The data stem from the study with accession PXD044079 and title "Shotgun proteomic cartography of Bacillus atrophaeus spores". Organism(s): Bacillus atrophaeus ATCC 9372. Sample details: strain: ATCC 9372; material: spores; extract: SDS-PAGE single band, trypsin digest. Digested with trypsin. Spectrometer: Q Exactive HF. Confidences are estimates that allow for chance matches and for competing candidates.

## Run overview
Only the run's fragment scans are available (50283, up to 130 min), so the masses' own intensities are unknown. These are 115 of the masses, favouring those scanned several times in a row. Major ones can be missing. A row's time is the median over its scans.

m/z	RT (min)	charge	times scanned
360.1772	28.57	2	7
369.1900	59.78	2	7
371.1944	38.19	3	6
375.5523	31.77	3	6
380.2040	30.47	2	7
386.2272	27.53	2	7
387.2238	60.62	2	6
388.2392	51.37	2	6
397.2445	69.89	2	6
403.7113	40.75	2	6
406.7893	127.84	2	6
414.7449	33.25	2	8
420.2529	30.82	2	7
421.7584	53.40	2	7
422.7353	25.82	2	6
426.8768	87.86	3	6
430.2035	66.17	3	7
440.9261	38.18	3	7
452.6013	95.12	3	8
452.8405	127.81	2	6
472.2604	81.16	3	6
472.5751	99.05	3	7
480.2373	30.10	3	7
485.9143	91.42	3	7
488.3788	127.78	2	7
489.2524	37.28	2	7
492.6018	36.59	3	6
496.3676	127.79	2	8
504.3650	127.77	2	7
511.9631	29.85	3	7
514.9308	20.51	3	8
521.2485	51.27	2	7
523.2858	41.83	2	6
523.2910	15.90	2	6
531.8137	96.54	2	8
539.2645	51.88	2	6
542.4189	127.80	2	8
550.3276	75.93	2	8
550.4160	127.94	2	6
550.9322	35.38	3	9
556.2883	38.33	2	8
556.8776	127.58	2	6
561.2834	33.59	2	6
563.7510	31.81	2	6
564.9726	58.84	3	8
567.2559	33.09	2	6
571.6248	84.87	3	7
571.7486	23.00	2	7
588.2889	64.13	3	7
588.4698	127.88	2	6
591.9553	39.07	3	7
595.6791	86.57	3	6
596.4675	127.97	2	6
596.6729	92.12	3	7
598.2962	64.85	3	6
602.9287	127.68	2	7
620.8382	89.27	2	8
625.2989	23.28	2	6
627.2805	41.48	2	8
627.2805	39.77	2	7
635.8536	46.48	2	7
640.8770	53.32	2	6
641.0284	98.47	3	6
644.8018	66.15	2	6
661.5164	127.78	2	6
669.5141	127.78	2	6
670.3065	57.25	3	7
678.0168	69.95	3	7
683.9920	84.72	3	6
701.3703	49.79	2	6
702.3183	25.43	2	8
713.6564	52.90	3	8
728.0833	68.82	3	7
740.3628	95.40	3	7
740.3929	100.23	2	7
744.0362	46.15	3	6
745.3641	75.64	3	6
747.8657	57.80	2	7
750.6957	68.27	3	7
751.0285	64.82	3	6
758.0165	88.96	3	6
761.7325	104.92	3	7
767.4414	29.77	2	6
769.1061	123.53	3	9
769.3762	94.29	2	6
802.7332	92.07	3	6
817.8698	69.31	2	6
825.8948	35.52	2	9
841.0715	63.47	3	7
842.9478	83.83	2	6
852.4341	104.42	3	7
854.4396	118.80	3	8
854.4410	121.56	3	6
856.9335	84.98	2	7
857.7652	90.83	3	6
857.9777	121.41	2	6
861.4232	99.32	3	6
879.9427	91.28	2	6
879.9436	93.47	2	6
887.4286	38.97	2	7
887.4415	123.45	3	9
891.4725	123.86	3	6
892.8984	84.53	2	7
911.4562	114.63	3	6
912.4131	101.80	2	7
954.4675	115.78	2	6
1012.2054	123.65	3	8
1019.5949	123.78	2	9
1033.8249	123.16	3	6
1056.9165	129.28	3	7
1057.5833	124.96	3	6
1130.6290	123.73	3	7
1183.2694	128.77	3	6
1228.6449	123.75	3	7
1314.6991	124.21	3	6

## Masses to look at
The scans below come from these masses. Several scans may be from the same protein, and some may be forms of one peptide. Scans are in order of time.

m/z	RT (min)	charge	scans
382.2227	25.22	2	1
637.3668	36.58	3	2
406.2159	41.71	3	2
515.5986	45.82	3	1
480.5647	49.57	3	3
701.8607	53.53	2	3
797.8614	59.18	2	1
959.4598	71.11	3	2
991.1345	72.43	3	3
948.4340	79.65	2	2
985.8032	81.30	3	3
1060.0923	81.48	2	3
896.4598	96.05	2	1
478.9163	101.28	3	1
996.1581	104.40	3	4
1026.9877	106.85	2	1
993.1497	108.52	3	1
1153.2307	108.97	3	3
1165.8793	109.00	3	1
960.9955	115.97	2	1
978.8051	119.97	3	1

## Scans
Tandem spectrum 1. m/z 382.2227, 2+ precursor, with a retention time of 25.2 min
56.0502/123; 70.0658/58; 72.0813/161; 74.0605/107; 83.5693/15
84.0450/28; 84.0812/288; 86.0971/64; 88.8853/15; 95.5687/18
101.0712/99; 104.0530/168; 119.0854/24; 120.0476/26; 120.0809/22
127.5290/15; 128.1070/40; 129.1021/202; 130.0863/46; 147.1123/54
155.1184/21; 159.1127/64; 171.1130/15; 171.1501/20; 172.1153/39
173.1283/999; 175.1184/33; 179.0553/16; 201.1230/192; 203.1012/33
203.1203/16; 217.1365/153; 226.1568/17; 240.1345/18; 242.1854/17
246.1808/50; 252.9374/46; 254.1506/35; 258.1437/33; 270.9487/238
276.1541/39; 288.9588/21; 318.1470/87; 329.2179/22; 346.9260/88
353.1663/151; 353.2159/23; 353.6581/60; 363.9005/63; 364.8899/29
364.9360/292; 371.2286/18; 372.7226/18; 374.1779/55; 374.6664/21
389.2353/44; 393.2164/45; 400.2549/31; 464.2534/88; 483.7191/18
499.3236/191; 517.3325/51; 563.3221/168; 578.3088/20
Possible peptides:
  TVVAM[Oxidation]VK, probability 0.99
Protein: Fructose-bisphosphate aldolase (BATR1942_16520, A0ABN3ZGP5)
Identified fragments:
72.0813 → immonium V
74.0605 → a1
84.0812 → immonium K-17
104.0530 → immonium M
129.1021 → y1-18
130.0863 → y1-17
147.1123 → y1
171.1130 → VA internal
173.1283 → a2
201.1230 → b2
246.1808 → y2
318.1470 → VAM[Oxidation] internal
329.2179 → y3-64
353.2159 → b4-18
371.2286 → b4
393.2164 → y3
400.2549 → y4-64
464.2534 → y4
499.3236 → y5-64
563.3221 → y5

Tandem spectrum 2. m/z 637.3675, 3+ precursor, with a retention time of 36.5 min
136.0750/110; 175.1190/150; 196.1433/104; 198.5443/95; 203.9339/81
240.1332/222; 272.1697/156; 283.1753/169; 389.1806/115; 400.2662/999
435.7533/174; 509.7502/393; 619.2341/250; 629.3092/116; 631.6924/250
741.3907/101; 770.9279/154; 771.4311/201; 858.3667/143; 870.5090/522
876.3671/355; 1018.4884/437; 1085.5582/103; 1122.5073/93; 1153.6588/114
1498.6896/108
Possible peptides:
  QLKPYQPGKPIEEVKR, probability 0.60
Protein: Histidinol-phosphate aminotransferase (hisC, A0ABM5LY17), if the peptide is right
Identified fragments:
136.0750 → immonium Y
175.1190 → y1
283.1753 → PGK internal
389.1806 → PYQ internal
435.7533 → y7^2
631.6924 → precursor-17^3
741.3907 → b6-17
770.9279 → y13^2
771.4311 → y13^2 iso1
870.5090 → y7

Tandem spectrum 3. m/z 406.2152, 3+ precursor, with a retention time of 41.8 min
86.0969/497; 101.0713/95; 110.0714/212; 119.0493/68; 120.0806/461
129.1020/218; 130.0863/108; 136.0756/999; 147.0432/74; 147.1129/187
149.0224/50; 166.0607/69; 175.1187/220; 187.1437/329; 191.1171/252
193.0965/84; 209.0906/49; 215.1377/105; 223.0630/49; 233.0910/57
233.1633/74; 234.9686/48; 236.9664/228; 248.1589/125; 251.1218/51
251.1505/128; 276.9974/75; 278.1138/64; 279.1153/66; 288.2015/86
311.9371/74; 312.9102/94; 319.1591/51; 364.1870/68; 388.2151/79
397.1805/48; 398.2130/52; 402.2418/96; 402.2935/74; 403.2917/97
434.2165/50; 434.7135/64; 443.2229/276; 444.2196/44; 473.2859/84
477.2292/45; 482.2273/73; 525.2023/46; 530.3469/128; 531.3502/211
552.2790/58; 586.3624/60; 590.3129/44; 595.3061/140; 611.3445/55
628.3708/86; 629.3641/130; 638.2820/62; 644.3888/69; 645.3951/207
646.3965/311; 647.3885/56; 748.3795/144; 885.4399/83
Possible peptides:
  AFIHGTNDITK, probability 0.99
Protein: Thiamine/molybdopterin biosynthesis ThiF/MoeB-like protein (BATR1942_03495, A0ABN3Z9S9)
Identified fragments:
86.0969 → immonium L/I
110.0714 → immonium H
120.0806 → immonium F
129.1020 → y1-18
130.0863 → y1-17
147.1129 → y1
191.1171 → a2
248.1589 → y2
434.2165 → y8-18^2
434.7135 → y8-17^2
443.2229 → y8^2
590.3129 → y5
748.3795 → y7
885.4399 → y8

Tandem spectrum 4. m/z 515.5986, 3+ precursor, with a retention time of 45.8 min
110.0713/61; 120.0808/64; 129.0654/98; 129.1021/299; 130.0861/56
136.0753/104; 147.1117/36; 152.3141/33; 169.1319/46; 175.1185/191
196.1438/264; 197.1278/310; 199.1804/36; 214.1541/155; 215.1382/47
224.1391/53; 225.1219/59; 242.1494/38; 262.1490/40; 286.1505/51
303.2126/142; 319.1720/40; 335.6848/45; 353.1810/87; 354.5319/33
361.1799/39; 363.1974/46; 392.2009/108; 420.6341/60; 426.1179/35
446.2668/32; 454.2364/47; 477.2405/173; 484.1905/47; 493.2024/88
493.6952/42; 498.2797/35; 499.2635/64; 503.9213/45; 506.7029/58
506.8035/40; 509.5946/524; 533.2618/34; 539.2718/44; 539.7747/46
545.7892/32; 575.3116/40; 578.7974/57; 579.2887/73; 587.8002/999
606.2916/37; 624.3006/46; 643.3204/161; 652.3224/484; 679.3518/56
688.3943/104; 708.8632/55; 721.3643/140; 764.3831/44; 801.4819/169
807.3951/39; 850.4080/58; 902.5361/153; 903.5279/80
Possible peptides:
  QIEPAREPFNTSR, probability 0.99
Protein: Histidinol-phosphate aminotransferase (hisC, A0ABM5LY17)
Identified fragments:
120.0808 → immonium F
175.1185 → y1
214.1541 → a2
224.1391 → b2-18
225.1219 → b2-17
242.1494 → b2
262.1490 → y2
286.1505 → RE internal
353.1810 → b3-18
361.1799 → y6^2
363.1974 → y3
392.2009 → y10^3
454.2364 → EPAR internal
477.2405 → y4
509.5946 → precursor-18^3
578.7974 → y10-18^2
579.2887 → y10-17^2
587.8002 → y10^2
606.2916 → y5-18
643.3204 → y11-18^2
652.3224 → y11^2
708.8632 → y12^2
721.3643 → y6
807.3951 → b7-17
850.4080 → y7

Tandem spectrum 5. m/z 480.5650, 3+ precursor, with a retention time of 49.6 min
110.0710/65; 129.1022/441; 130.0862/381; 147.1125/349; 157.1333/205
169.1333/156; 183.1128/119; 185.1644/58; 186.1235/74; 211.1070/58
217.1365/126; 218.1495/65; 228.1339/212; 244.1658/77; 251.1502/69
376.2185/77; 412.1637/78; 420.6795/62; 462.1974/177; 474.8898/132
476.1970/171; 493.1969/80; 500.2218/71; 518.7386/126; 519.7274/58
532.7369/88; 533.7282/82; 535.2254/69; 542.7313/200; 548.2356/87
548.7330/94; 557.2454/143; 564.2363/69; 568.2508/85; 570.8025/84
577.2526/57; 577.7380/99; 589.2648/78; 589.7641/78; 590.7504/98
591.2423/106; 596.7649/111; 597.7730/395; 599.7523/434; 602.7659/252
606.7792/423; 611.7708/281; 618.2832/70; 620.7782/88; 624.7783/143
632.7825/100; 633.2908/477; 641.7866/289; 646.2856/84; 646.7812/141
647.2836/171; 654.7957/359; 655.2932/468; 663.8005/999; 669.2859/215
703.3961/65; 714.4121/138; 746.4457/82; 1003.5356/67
Possible peptides:
  INVNTENQIASAK with a calcium ion in place of two protons (+37.947 Da) (unlocalised), probability 0.90
Protein: Fructose-bisphosphate aldolase (BATR1942_16520, A0ABN3ZGP5)
Identified fragments:
129.1022 → y1-18
130.0862 → y1-17
147.1125 → y1
211.1070 → b2-17
218.1495 → y2
228.1339 → b2
376.2185 → y4
474.8898 → precursor-17^3
500.2218 → y9^2
548.2356 → y10-18^2
548.7330 → y10-17^2
557.2454 → y10^2
597.7730 → y11-18^2
606.7792 → y11^2
654.7957 → y12-18^2
655.2932 → y12-17^2
663.8005 → y12^2

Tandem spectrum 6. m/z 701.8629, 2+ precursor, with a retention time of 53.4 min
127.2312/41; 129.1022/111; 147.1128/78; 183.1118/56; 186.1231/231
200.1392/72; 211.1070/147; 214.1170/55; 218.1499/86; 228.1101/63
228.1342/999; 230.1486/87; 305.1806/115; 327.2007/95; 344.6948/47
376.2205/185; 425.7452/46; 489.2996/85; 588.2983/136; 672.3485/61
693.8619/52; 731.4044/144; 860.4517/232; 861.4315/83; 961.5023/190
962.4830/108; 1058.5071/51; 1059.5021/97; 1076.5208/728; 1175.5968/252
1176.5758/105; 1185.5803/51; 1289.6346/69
Compared with scan 5, the neutral mass is about 36.96 Da lighter. Recurring here: scan 5's b2, y1, y2 and y4. Moved by the same mass, divided by the ion's charge: that scan's y11^2 to 588.2983.
Possible peptides:
  INVN[Deamidated]TENQIASAK, probability 0.95
Protein: Fructose-bisphosphate aldolase (BATR1942_16520, A0ABN3ZGP5)
Identified fragments:
129.1022 → y1-18
147.1128 → y1
186.1231 → NV-28 internal
200.1392 → a2
211.1070 → b2-17
214.1170 → NV internal
218.1499 → y2
228.1342 → b2
305.1806 → y3
327.2007 → b3
376.2205 → y4
489.2996 → y5
588.2983 → y11^2
731.4044 → y7
860.4517 → y8
961.5023 → y9
1058.5071 → y10-18
1059.5021 → y10-17
1076.5208 → y10
1175.5968 → y11
1185.5803 → b11
1289.6346 → y12

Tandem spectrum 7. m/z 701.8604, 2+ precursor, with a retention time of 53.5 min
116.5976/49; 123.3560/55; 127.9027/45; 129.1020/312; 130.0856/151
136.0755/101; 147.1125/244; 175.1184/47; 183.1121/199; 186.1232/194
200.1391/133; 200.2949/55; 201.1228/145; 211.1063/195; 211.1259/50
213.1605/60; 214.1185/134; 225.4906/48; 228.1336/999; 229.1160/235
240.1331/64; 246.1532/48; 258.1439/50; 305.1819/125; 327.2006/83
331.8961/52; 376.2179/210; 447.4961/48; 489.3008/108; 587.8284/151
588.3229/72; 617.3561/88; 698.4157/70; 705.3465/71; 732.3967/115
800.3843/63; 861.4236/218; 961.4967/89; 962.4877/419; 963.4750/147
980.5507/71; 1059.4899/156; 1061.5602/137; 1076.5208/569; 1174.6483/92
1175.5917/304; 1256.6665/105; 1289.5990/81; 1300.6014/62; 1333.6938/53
Same precursor as scan 6 and at about the same time. A modification may sit on another residue here, which would move the fragments between the two sites. Recurring here: scan 6's b2, b3, y1, y3, y4, y5, y10 and y11.
Possible peptides:
  INVNTEN[Deamidated]QIASAK, probability 0.95
  INVNTENQ[Deamidated]IASAK, probability 0.05
These differ only in where the modification sits.
Protein: Fructose-bisphosphate aldolase (BATR1942_16520, A0ABN3ZGP5)
Identified fragments for the leading candidate:
129.1020 → y1-18
130.0856 → y1-17
147.1125 → y1
186.1232 → NV-28 internal
200.1391 → a2
201.1228 → y2-17
211.1063 → b2-17
214.1185 → NV internal
228.1336 → b2
305.1819 → y3
327.2006 → b3
376.2179 → y4
489.3008 → y5
617.3561 → y6
732.3967 → y7
861.4236 → y8
962.4877 → y9
1059.4899 → y10-17
1076.5208 → y10
1175.5917 → y11

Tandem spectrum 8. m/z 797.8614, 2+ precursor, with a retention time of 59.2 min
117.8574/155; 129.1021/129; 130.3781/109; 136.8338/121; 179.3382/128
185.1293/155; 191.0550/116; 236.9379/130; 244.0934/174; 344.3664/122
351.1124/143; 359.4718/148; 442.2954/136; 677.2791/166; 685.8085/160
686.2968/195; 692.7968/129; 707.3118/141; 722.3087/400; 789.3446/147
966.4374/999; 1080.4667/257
Possible peptides:
  LASNENPFGC[Carbamidomethyl]SEAAK, probability 0.90
Protein: Histidinol-phosphate aminotransferase (hisC, A0ABM5LY17)
Identified fragments:
129.1021 → y1-18
185.1293 → b2
244.0934 → NE internal
722.3087 → y7
789.3446 → precursor-17^2
966.4374 → y9
1080.4667 → y10

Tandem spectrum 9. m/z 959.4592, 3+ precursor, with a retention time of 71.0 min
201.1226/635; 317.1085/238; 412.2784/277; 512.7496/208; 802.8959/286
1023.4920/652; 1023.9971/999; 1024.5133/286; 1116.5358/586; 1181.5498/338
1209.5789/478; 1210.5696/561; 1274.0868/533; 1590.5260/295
Possible peptides:
  SLEEGESVSFDVEQGQRGPQASNVQKA, probability 0.60
Protein: Cold shock protein (BATR1942_09545, A0ABN3ZBJ8), if the peptide is right
Identified fragments:
201.1226 → b2
1023.4920 → y19^2
1023.9971 → y19^2 iso1
1116.5358 → y21^2
1209.5789 → y23^2
1274.0868 → y24^2

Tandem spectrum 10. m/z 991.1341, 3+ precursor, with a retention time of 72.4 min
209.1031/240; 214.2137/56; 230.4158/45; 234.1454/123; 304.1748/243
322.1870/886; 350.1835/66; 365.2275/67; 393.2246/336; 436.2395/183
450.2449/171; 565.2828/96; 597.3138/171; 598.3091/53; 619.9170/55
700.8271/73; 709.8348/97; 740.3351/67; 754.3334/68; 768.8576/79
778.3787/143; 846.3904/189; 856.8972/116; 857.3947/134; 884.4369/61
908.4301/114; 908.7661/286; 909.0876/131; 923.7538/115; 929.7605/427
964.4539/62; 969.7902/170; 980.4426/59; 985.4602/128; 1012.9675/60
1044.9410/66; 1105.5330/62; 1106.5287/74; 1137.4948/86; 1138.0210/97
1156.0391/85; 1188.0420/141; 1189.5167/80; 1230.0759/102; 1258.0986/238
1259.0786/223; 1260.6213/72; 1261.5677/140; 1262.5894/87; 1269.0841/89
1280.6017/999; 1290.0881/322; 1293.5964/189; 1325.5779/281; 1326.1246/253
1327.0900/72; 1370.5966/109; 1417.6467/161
Possible peptides:
  AIHAGFTSVM[Oxidation]IDASHHPFEENVETTSK, probability 0.90
Protein: Fructose-bisphosphate aldolase (BATR1942_16520, A0ABN3ZGP5)
Identified fragments:
209.1031 → HA internal
234.1454 → y2
304.1748 → b3-18
322.1870 → b3
365.2275 → a4
393.2246 → b4
436.2395 → y4
450.2449 → b5
565.2828 → y5
597.3138 → b6
856.8972 → y15^2
857.3947 → y15^2 iso1
929.7605 → y25^3
985.4602 → precursor-17^3
1156.0391 → y21-64^2
1188.0420 → y21^2
1261.5677 → y22^2
1262.5894 → y11-18
1280.6017 → y11
1290.0881 → y23^2
1417.6467 → y12

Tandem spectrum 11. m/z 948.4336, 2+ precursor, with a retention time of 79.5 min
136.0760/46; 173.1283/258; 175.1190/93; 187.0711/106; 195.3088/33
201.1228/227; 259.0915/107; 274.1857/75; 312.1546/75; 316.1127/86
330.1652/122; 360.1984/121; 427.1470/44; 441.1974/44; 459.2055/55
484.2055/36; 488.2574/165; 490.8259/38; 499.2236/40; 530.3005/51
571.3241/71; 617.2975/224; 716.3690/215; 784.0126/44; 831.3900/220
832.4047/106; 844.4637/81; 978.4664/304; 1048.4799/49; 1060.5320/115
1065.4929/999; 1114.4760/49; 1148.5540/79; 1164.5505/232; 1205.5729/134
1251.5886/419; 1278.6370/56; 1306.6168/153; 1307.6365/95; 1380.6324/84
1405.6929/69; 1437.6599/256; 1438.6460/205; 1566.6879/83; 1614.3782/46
Possible peptides:
  SLEEGESVSFDVEQGQR, probability 0.99
Protein: Cold shock protein (BATR1942_09545, A0ABN3ZBJ8)
Identified fragments:
173.1283 → a2
175.1190 → y1
187.0711 → EG internal
201.1228 → b2
259.0915 → EE internal
312.1546 → b3-18
316.1127 → EEG internal
330.1652 → b3
360.1984 → y3
441.1974 → b4-18
459.2055 → b4
488.2574 → y4
617.2975 → y5
716.3690 → y6
831.3900 → y7
978.4664 → y8
1048.4799 → y9-17
1164.5505 → y10
1251.5886 → y11
1380.6324 → y12
1437.6599 → y13
1566.6879 → y14
Likely interfering peptide: GVYTAVTGPSYETPAEVR, charge 2, m/z 948.97; its peaks: y2 274.1857, y10 1148.5540, y11 1205.5729, y12 1306.6168, y13 1405.6929

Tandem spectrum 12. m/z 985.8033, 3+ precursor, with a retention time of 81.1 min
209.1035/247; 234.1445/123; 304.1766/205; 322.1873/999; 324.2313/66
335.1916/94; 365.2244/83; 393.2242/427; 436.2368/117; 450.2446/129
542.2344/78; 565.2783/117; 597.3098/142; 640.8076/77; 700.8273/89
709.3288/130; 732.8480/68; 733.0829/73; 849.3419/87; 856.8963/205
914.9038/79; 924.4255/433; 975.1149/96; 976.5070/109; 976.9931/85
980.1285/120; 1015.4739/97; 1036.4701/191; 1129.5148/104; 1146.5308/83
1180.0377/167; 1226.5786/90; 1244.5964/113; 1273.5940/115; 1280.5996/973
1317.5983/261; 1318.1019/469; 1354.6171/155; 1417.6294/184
Against scan 10, this peptide measures about 15.99 Da lighter. The peaks in common include that scan's b4, b5, b6, y2, y4, y5, y11 and y15^2. Shifted by that mass, divided by the ion's charge: that scan's y21^2 to 1180.0377, y25^3 to 924.4255.
Possible peptides:
  AIHAGFTSVMIDASHHPFEENVETTSK, probability 0.99
Protein: Fructose-bisphosphate aldolase (BATR1942_16520, A0ABN3ZGP5)
Identified fragments:
209.1035 → HA internal
234.1445 → y2
304.1766 → b3-18
322.1873 → b3
335.1916 → y3
393.2242 → b4
436.2368 → y4
450.2446 → b5
565.2783 → y5
597.3098 → b6
640.8076 → y11^2
700.8273 → y12-17^2
709.3288 → y12^2
856.8963 → y15^2
924.4255 → y25^3
980.1285 → precursor-17^3
1036.4701 → y9
1129.5148 → y20^2
1146.5308 → b21^2
1180.0377 → y21^2
1244.5964 → y22-18^2
1273.5940 → y23-17^2
1280.5996 → y11
1317.5983 → y24^2
1318.1019 → y24^2 iso1

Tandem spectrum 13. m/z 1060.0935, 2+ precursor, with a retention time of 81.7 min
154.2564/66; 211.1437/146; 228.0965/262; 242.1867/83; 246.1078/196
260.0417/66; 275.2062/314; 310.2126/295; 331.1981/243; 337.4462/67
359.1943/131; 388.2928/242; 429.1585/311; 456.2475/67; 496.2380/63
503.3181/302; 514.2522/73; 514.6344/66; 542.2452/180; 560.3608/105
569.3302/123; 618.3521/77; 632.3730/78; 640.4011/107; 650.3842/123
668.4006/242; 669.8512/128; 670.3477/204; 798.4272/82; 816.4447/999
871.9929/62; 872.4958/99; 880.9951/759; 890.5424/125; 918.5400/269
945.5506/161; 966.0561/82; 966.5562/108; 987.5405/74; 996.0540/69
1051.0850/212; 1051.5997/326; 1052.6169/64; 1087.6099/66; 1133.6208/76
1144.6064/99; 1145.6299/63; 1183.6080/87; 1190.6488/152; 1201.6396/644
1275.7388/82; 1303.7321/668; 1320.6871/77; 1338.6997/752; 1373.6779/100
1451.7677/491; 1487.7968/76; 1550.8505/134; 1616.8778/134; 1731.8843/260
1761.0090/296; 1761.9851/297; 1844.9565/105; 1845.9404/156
Possible peptides:
  STGLPLVLHGGTGIPTDDIKK, probability 0.99
Protein: Fructose-bisphosphate aldolase (BATR1942_16520, A0ABN3ZGP5)
Identified fragments:
211.1437 → LP internal
228.0965 → b3-18
242.1867 → IK internal
246.1078 → b3
275.2062 → y2
310.2126 → PLV internal
331.1981 → a4
359.1943 → b4
388.2928 → y3
429.1585 → PTDD internal
456.2475 → b5
503.3181 → y4
542.2452 → PTDDI internal
569.3302 → b6
618.3521 → y5
640.4011 → a7
650.3842 → b7-18
668.4006 → b7
669.8512 → y13^2
670.3477 → y13^2 iso1
798.4272 → y7-18
816.4447 → y7
871.9929 → y17-18^2
872.4958 → y17-17^2
880.9951 → y17^2
890.5424 → a9
918.5400 → b9
966.0561 → y19^2
966.5562 → y19^2 iso1
1051.0850 → precursor-18^2
1087.6099 → y10
1133.6208 → b12
1144.6064 → y11
1190.6488 → b13
1201.6396 → y12
1275.7388 → a14
1303.7321 → b14
1320.6871 → y13-18
1338.6997 → y13
1451.7677 → y14
1550.8505 → y15
1616.8778 → b17
1731.8843 → b18
1761.0090 → y17
1844.9565 → b19

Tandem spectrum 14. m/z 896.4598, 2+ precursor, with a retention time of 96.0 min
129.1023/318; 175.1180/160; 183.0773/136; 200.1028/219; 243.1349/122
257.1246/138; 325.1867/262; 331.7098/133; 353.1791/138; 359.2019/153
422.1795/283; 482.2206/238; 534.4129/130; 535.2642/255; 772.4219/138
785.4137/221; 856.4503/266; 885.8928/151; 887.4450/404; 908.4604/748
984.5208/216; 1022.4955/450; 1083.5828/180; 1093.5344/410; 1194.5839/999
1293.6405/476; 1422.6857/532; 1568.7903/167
Possible peptides:
  QAGLEVTANPYLISC[Carbamidomethyl]R, probability 0.99
Protein: Thiamine/molybdopterin biosynthesis ThiF/MoeB-like protein (BATR1942_03495, A0ABN3Z9S9)
Identified fragments:
175.1180 → y1
183.0773 → b2-17
200.1028 → b2
257.1246 → b3
353.1791 → b4-17
422.1795 → y3
482.2206 → b5-17
535.2642 → y4
887.4450 → precursor-18^2
908.4604 → y7
1022.4955 → y8
1093.5344 → y9
1194.5839 → y10
1293.6405 → y11
1422.6857 → y12

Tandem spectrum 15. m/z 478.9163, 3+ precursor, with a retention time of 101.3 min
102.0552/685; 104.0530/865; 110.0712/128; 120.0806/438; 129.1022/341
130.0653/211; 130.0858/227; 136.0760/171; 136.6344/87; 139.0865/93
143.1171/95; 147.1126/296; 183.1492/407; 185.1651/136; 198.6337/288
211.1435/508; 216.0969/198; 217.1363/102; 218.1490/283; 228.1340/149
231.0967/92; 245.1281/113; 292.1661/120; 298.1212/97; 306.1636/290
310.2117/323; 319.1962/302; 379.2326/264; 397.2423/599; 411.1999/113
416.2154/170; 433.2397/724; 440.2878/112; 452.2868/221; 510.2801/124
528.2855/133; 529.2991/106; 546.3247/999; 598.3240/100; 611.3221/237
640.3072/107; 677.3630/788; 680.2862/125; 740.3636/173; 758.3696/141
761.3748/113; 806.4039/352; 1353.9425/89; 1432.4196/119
Possible peptides:
  PLVSMTEMLNTAK, probability 0.99
Protein: Fructose-bisphosphate aldolase (BATR1942_16520, A0ABN3ZGP5)
Identified fragments:
102.0552 → immonium E
104.0530 → immonium M
129.1022 → y1-18
130.0858 → y1-17
147.1126 → y1
183.1492 → a2
211.1435 → b2
216.0969 → NT internal
218.1490 → y2
228.1340 → LN internal
231.0967 → TE internal
310.2117 → b3
319.1962 → y3
379.2326 → b4-18
397.2423 → b4
416.2154 → y4-17
433.2397 → y4
528.2855 → b5
529.2991 → y5-17
546.3247 → y5
611.3221 → b6-18
677.3630 → y6
740.3636 → b7-18
758.3696 → b7
806.4039 → y7

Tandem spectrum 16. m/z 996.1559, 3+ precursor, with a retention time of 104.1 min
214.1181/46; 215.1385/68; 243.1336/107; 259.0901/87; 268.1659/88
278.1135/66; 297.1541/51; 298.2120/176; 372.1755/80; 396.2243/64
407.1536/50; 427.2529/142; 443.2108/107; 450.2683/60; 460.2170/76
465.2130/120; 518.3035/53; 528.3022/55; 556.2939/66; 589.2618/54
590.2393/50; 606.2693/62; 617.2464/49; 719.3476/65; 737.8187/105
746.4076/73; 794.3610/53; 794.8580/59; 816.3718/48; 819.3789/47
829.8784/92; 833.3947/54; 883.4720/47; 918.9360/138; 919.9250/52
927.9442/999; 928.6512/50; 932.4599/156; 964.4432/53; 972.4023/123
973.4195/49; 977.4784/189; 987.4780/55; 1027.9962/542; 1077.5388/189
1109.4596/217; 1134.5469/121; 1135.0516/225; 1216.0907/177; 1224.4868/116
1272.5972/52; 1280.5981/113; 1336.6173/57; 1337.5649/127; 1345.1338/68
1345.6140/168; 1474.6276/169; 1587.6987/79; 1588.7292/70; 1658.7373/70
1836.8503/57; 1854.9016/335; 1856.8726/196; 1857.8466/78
Possible peptides:
  ALIEEYNVTVPVAIHLDHGSSFESC[Carbamidomethyl]AK, probability 0.99
Protein: Fructose-bisphosphate aldolase (BATR1942_16520, A0ABN3ZGP5)
Identified fragments:
214.1181 → NV internal
215.1385 → IE-28 internal
243.1336 → IE internal
259.0901 → EE internal
268.1659 → PVA internal
278.1135 → YN internal
298.2120 → b3
372.1755 → IEE internal
407.1536 → EYN internal
427.2529 → b4
465.2130 → y4
518.3035 → PVAIH internal
528.3022 → a5
556.2939 → b5
719.3476 → b6
737.8187 → y13^2
794.3610 → y14^2
794.8580 → y14^2 iso1
816.3718 → b7-17
829.8784 → y15^2
833.3947 → b7
918.9360 → y17-18^2
927.9442 → y17^2
932.4599 → b8
972.4023 → y9
977.4784 → y18^2
1027.9962 → y19^2
1077.5388 → y20^2
1109.4596 → y10
1134.5469 → y21^2
1135.0516 → y21^2 iso1
1216.0907 → y22^2
1224.4868 → y11
1280.5981 → y23^2
1336.6173 → y24-17^2
1337.5649 → y12
1345.1338 → y24^2
1474.6276 → y13
1587.6987 → y14
1658.7373 → y15
1836.8503 → y17-18
1854.9016 → y17

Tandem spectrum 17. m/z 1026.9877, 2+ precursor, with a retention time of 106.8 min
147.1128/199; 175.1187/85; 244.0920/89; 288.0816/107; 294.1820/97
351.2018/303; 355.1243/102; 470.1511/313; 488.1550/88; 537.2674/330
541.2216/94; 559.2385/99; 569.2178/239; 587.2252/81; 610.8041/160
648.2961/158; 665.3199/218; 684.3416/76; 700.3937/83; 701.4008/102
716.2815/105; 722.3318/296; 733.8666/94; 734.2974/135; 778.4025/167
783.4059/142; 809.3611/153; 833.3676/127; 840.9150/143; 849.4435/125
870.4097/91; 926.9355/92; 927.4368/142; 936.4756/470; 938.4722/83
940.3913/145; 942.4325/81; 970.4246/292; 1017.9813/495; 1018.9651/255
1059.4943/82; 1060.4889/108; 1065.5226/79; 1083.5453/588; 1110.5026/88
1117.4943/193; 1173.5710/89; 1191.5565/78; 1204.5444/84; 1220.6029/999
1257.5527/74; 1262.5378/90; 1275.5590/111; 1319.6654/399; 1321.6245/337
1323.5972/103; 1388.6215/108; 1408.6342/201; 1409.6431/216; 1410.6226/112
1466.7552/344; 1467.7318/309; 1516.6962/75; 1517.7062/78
Possible peptides:
  EAGDDVFVHFSAIQGEGFK, probability 0.99
Protein: Cold shock protein (BATR1942_09545, A0ABN3ZBJ8)
Identified fragments:
147.1128 → y1
244.0920 → AGD internal
288.0816 → GDD internal
294.1820 → y2
351.2018 → y3
355.1243 → b4-18
470.1511 → b5-18
488.1550 → b5
537.2674 → y5
569.2178 → b6-18
587.2252 → b6
610.8041 → y11^2
648.2961 → y6-17
665.3199 → y6
716.2815 → b7-18
733.8666 → y13^2
734.2974 → b7
778.4025 → y7
783.4059 → y14^2
833.3676 → b8
840.9150 → y15^2
849.4435 → y8
926.9355 → y17^2
927.4368 → y17^2 iso1
936.4756 → y9
942.4325 → a9
970.4246 → b9
1017.9813 → precursor-18^2
1065.5226 → y10-18
1083.5453 → y10
1117.4943 → b10
1204.5444 → b11
1220.6029 → y11
1257.5527 → b12-18
1275.5590 → b12
1319.6654 → y12
1388.6215 → b13
1466.7552 → y13
1516.6962 → b14
1517.7062 → b14 iso1

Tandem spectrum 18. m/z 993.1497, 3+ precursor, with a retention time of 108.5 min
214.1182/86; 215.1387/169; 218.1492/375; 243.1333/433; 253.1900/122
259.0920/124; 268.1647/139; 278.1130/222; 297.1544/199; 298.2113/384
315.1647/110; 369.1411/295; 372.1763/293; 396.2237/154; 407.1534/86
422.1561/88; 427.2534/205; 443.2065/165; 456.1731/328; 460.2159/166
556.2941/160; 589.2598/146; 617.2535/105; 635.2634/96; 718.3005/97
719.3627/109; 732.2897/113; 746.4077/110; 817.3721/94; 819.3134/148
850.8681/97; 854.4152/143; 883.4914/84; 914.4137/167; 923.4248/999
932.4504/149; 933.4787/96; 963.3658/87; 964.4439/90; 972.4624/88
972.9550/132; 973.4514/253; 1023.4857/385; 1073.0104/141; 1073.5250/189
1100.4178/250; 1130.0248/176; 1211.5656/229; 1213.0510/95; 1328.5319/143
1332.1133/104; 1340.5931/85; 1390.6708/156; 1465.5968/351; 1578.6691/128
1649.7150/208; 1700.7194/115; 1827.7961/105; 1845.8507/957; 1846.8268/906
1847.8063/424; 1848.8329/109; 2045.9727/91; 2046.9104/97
Against scan 16, the neutral mass is about 9.02 Da lighter. Shared peaks include scan 16's b3, b4, b5 and b6. Shifted by that mass: scan 16's y9 to 963.3658, y10 to 1100.4178, y12 to 1328.5319, y13 to 1465.5968, y14 to 1578.6691.
Possible peptides:
  ALIEEYNVTVPVAIHLDHGSSFESC[Trioxidation]AK, probability 0.90
Protein: Fructose-bisphosphate aldolase (BATR1942_16520, A0ABN3ZGP5)
Identified fragments:
214.1182 → NV internal
215.1387 → IE-28 internal
218.1492 → y2
243.1333 → IE internal
259.0920 → EE internal
268.1647 → PVA internal
278.1130 → YN internal
297.1544 → NVT-18 internal
298.2113 → b3
315.1647 → NVT internal
369.1411 → y3
372.1763 → IEE internal
407.1534 → EYN internal
422.1561 → EEY internal
427.2534 → b4
456.1731 → y4
556.2941 → b5
719.3627 → b6
732.2897 → y6
819.3134 → y7
914.4137 → y17-18^2
923.4248 → y17^2
963.3658 → y9
964.4439 → y18-17^2
972.9550 → y18^2
973.4514 → y18^2 iso1
1023.4857 → y19^2
1073.0104 → y20^2
1100.4178 → y10
1130.0248 → y21^2
1211.5656 → y22^2
1328.5319 → y12
1332.1133 → y24-17^2
1340.5931 → y24^2
1465.5968 → y13
1578.6691 → y14
1649.7150 → y15
1845.8507 → y17
2045.9727 → y19

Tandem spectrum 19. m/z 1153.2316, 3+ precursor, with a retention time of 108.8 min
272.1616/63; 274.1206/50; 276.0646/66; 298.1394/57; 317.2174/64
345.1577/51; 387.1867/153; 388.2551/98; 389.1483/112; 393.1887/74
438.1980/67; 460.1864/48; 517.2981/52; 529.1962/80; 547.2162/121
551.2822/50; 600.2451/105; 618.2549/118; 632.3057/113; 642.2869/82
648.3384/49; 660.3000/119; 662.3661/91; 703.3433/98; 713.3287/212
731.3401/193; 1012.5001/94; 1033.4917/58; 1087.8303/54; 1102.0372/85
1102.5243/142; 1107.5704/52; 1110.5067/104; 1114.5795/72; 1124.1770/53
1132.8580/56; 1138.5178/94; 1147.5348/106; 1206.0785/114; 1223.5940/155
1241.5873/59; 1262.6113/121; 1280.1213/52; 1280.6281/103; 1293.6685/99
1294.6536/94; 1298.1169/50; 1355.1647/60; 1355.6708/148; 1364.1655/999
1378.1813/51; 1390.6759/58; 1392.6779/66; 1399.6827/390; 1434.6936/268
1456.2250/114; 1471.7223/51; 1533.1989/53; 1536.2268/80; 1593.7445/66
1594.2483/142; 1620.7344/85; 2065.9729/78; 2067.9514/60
Possible peptides:
  TGIDC[Carbamidomethyl]LAPALGSVHGPYKGEPNLGFEEMEAIGK, probability 0.99
Protein: Fructose-bisphosphate aldolase (BATR1942_16520, A0ABN3ZGP5)
Identified fragments:
272.1616 → b3
274.1206 → C[Carbamidomethyl]L internal
276.0646 → DC[Carbamidomethyl] internal
317.2174 → y3
345.1577 → C[Carbamidomethyl]LA internal
387.1867 → b4
388.2551 → y4
389.1483 → IDC[Carbamidomethyl] internal
460.1864 → DC[Carbamidomethyl]LA internal
517.2981 → y5
547.2162 → b5
632.3057 → a6
642.2869 → b6-18
648.3384 → y6
660.3000 → b6
703.3433 → a7
713.3287 → b7-18
731.3401 → b7
1012.5001 → b10
1033.4917 → y19^2
1102.0372 → y20^2
1110.5067 → y10
1147.5348 → precursor-17^3
1223.5940 → y11
1280.1213 → y24^2
1280.6281 → y24^2 iso1
1355.1647 → y26-18^2
1355.6708 → y26-17^2
1364.1655 → y26^2
1390.6759 → y27-18^2
1392.6779 → b14
1399.6827 → y27^2
1434.6936 → y13
1456.2250 → y28^2
1536.2268 → y29^2
1593.7445 → y30^2
1594.2483 → y30^2 iso1
1620.7344 → y15
2065.9729 → y19

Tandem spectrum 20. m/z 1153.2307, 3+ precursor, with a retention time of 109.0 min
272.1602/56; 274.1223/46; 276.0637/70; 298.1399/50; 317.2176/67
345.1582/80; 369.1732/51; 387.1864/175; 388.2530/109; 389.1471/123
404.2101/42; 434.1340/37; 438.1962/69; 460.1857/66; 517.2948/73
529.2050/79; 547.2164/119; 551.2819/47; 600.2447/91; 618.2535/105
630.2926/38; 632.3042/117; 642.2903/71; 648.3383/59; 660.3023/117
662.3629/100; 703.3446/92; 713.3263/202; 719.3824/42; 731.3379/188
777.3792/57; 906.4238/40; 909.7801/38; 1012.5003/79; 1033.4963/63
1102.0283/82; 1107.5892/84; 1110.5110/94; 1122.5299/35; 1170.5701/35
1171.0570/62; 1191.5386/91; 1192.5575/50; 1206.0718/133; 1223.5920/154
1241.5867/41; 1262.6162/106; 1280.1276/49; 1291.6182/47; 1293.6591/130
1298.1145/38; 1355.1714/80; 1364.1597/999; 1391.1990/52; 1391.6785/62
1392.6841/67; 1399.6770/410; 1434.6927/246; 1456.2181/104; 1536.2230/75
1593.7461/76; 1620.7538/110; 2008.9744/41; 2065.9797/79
The same precursor as scan 19 and at about the same time. The peaks in common include scan 19's y19, y19^2, y20^2, y24^2, y26^2, y27^2, y28^2 and y30^2.
Possible peptides:
  TGIDC[Carbamidomethyl]LAPALGSVHGPYKGEPNLGFEEMEAIGK, probability 0.99
Protein: Fructose-bisphosphate aldolase (BATR1942_16520, A0ABN3ZGP5)
Identified fragments:
272.1602 → b3
274.1223 → C[Carbamidomethyl]L internal
276.0637 → DC[Carbamidomethyl] internal
317.2176 → y3
345.1582 → C[Carbamidomethyl]LA internal
369.1732 → b4-18
387.1864 → b4
388.2530 → y4
389.1471 → IDC[Carbamidomethyl] internal
460.1857 → DC[Carbamidomethyl]LA internal
517.2948 → y5
529.2050 → b5-18
547.2164 → b5
632.3042 → a6
642.2903 → b6-18
648.3383 → y6
660.3023 → b6
703.3446 → a7
713.3263 → b7-18
731.3379 → b7
777.3792 → y7
906.4238 → y8
1012.5003 → b10
1033.4963 → y19^2
1102.0283 → y20^2
1110.5110 → y10
1223.5920 → y11
1280.1276 → y24^2
1355.1714 → y26-18^2
1364.1597 → y26^2
1392.6841 → b14
1399.6770 → y27^2
1434.6927 → y13
1456.2181 → y28^2
1593.7461 → y30^2
1620.7538 → y15
2008.9744 → y18
2065.9797 → y19

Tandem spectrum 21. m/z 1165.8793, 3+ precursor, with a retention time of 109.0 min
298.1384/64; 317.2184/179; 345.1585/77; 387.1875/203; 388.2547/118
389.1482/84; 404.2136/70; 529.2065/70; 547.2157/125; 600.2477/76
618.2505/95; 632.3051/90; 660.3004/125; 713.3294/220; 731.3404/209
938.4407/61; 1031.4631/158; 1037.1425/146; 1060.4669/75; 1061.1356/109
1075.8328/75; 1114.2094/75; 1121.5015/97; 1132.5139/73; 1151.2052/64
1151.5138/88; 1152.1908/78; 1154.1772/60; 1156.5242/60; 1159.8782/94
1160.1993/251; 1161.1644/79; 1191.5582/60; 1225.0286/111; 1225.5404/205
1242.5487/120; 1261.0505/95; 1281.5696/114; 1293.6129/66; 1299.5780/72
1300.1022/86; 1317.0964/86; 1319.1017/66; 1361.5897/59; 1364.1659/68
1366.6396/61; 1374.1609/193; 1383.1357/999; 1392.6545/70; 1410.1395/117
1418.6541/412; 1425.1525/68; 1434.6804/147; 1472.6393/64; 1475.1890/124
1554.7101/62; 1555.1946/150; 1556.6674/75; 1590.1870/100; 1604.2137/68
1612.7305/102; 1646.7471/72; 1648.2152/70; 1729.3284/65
Possible peptides:
  TGIDC[Carbamidomethyl]LAPALGSVHGPYKGEPNLGFEEMEAIGK plus a calcium ion in place of two protons (+37.947 Da), site not determined, probability 0.40
Protein: Fructose-bisphosphate aldolase (BATR1942_16520, A0ABN3ZGP5), if the peptide is right
Identified fragments:
317.2184 → y3
345.1585 → C[Carbamidomethyl]LA internal
387.1875 → b4
388.2547 → y4
389.1482 → IDC[Carbamidomethyl] internal
529.2065 → b5-18
547.2157 → b5
632.3051 → a6
660.3004 → b6
713.3294 → b7-18
731.3404 → b7
1031.4631 → b20^2
1159.8782 → precursor-18^3
1160.1993 → precursor-17^3
1242.5487 → y23^2
1374.1609 → y26-18^2
1383.1357 → y26^2
1410.1395 → y27-17^2
1418.6541 → y27^2
1434.6804 → y13
1475.1890 → y28^2
1554.7101 → b29^2
1555.1946 → y29^2
1590.1870 → b30^2
1604.2137 → y30-17^2
1612.7305 → y30^2
1646.7471 → b31^2

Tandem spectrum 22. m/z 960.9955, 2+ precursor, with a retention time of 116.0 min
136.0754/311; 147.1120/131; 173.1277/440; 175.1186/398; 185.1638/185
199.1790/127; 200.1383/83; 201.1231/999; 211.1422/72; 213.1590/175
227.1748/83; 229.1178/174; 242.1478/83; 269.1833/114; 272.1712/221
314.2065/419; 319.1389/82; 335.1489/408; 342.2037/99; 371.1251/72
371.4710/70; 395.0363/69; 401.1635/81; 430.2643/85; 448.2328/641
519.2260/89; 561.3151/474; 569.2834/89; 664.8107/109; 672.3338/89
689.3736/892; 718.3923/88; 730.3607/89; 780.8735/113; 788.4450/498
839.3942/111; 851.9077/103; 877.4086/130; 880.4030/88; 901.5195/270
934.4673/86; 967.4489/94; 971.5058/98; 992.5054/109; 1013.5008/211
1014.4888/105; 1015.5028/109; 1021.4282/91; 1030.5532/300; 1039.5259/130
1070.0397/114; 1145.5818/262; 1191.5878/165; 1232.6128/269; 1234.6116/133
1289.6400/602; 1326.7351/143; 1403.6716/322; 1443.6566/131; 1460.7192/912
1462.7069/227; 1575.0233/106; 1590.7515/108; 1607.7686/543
Possible peptides:
  SLIFGNGSDELVQIIC[Carbamidomethyl]R, probability 0.99
Protein: Histidinol-phosphate aminotransferase (hisC, A0ABM5LY17)
Identified fragments:
173.1277 → a2
175.1186 → y1
185.1638 → LV-28 internal
199.1790 → LI-28 internal
201.1231 → b2
213.1590 → LV internal
227.1748 → LI internal
242.1478 → QI internal
314.2065 → b3
319.1389 → FGN internal
335.1489 → y2
342.2037 → ELV internal
448.2328 → y3
561.3151 → y4
672.3338 → b7-17
689.3736 → b7
788.4450 → y6
901.5195 → y7
1030.5532 → y8
1145.5818 → y9
1232.6128 → b12
1289.6400 → y11
1403.6716 → y12
1460.7192 → y13
1590.7515 → y14-17
1607.7686 → y14

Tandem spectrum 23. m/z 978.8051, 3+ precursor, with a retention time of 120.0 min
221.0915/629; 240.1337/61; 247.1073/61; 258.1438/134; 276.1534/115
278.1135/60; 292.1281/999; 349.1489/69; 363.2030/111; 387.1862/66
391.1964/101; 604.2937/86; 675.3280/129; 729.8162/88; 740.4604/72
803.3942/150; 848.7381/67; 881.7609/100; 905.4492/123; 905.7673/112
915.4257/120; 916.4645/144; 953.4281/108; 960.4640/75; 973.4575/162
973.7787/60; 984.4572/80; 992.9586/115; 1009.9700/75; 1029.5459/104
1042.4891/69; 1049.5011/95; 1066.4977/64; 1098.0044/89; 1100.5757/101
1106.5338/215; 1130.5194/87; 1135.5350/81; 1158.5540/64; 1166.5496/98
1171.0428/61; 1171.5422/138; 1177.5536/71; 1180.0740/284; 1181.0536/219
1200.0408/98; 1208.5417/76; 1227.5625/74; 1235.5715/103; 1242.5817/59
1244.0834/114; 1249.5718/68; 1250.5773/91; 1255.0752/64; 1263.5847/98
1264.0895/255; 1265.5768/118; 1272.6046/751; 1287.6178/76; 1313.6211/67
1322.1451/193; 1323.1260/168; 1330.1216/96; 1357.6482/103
Possible peptides:
  GYAVGQFNLNNLEFTQAILQAAQEEK with a calcium ion in place of two protons (+37.947 Da); the site is not settled, probability 0.90
Protein: Fructose-bisphosphate aldolase (BATR1942_16520, A0ABN3ZGP5)
Identified fragments:
221.0915 → b2
258.1438 → y2-18
276.1534 → y2
292.1281 → b3
363.2030 → a4
387.1862 → y3-18
391.1964 → b4
604.2937 → y5
675.3280 → y6
803.3942 → y7
881.7609 → y23^3
916.4645 → y8
984.4572 → y17-17^2
992.9586 → y17^2
1029.5459 → y9
1049.5011 → y18^2
1098.0044 → y19-17^2
1100.5757 → y10
1106.5338 → y19^2
1171.0428 → y20-18^2
1171.5422 → y20-17^2
1180.0740 → y20^2
1235.5715 → y21-17^2
1244.0834 → y21^2
1263.5847 → y22-18^2
1264.0895 → y22-17^2
1272.6046 → y22^2
1313.6211 → y23-17^2
1322.1451 → y23^2
1357.6482 → y24^2

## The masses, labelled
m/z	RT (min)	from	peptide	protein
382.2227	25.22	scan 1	TVVAM[Oxidation]VK	Fructose-bisphosphate aldolase (A0ABN3ZGP5)
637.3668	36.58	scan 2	QLKPYQPGKPIEEVKR (uncertain)	hisC, if the peptide is right
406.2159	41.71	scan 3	AFIHGTNDITK	Thiamine/molybdopterin biosynthesis ThiF/MoeB-like protein (A0ABN3Z9S9)
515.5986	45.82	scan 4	QIEPAREPFNTSR	hisC
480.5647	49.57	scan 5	INVNTENQIASAK + a calcium ion in place of two protons (+37.947 Da) (site open)	Fructose-bisphosphate aldolase (A0ABN3ZGP5)
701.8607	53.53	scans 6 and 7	INVN[Deamidated]TENQIASAK	Fructose-bisphosphate aldolase (A0ABN3ZGP5)
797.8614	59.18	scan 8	LASNENPFGC[Carbamidomethyl]SEAAK	hisC
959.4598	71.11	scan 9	SLEEGESVSFDVEQGQRGPQASNVQKA (uncertain)	Cold shock protein (A0ABN3ZBJ8), if the peptide is right
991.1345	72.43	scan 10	AIHAGFTSVM[Oxidation]IDASHHPFEENVETTSK	Fructose-bisphosphate aldolase (A0ABN3ZGP5)
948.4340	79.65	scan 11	SLEEGESVSFDVEQGQR	Cold shock protein (A0ABN3ZBJ8)
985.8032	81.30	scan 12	AIHAGFTSVMIDASHHPFEENVETTSK	Fructose-bisphosphate aldolase (A0ABN3ZGP5)
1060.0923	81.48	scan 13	STGLPLVLHGGTGIPTDDIKK	Fructose-bisphosphate aldolase (A0ABN3ZGP5)
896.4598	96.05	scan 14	QAGLEVTANPYLISC[Carbamidomethyl]R	Thiamine/molybdopterin biosynthesis ThiF/MoeB-like protein (A0ABN3Z9S9)
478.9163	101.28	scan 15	PLVSMTEMLNTAK	Fructose-bisphosphate aldolase (A0ABN3ZGP5)
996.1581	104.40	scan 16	ALIEEYNVTVPVAIHLDHGSSFESC[Carbamidomethyl]AK	Fructose-bisphosphate aldolase (A0ABN3ZGP5)
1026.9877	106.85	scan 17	EAGDDVFVHFSAIQGEGFK	Cold shock protein (A0ABN3ZBJ8)
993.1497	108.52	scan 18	ALIEEYNVTVPVAIHLDHGSSFESC[Trioxidation]AK	Fructose-bisphosphate aldolase (A0ABN3ZGP5)
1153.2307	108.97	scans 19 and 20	TGIDC[Carbamidomethyl]LAPALGSVHGPYKGEPNLGFEEMEAIGK	Fructose-bisphosphate aldolase (A0ABN3ZGP5)
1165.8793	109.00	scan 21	TGIDC[Carbamidomethyl]LAPALGSVHGPYKGEPNLGFEEMEAIGK and a calcium ion in place of two protons (+37.947 Da), position not fixed by the fragments (only a guess)	Fructose-bisphosphate aldolase (A0ABN3ZGP5), if the peptide is right
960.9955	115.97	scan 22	SLIFGNGSDELVQIIC[Carbamidomethyl]R	hisC
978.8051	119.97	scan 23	GYAVGQFNLNNLEFTQAILQAAQEEK and a calcium ion in place of two protons (+37.947 Da), position not fixed by the fragments	Fructose-bisphosphate aldolase (A0ABN3ZGP5)

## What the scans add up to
- Scans 1, 5, 6, 7, 10, 12, 13, 15, 16, 18, 19, 20 and 23: 8 peptides of Fructose-bisphosphate aldolase (BATR1942_16520, A0ABN3ZGP5). These scans cover residues 2-14, 17-42, 62-122, 168-221 and 230-242 of its 285 residues. Scan 21 may belong here too.
- Scans 3 and 14: 2 peptides of Thiamine/molybdopterin biosynthesis ThiF/MoeB-like protein (BATR1942_03495, A0ABN3Z9S9). These scans cover residues 287-302 and 316-326 of its 336 residues.
- Scans 4, 8 and 22: 3 peptides of Histidinol-phosphate aminotransferase (hisC, A0ABM5LY17). These scans cover residues 34-48, 83-99 and 244-256 of its 360 residues. Scan 2 may belong here too.
- Scans 11 and 17: 2 peptides of Cold shock protein (BATR1942_09545, A0ABN3ZBJ8). These scans cover residues 21-56 of its 66 residues. Scan 9 may belong here too.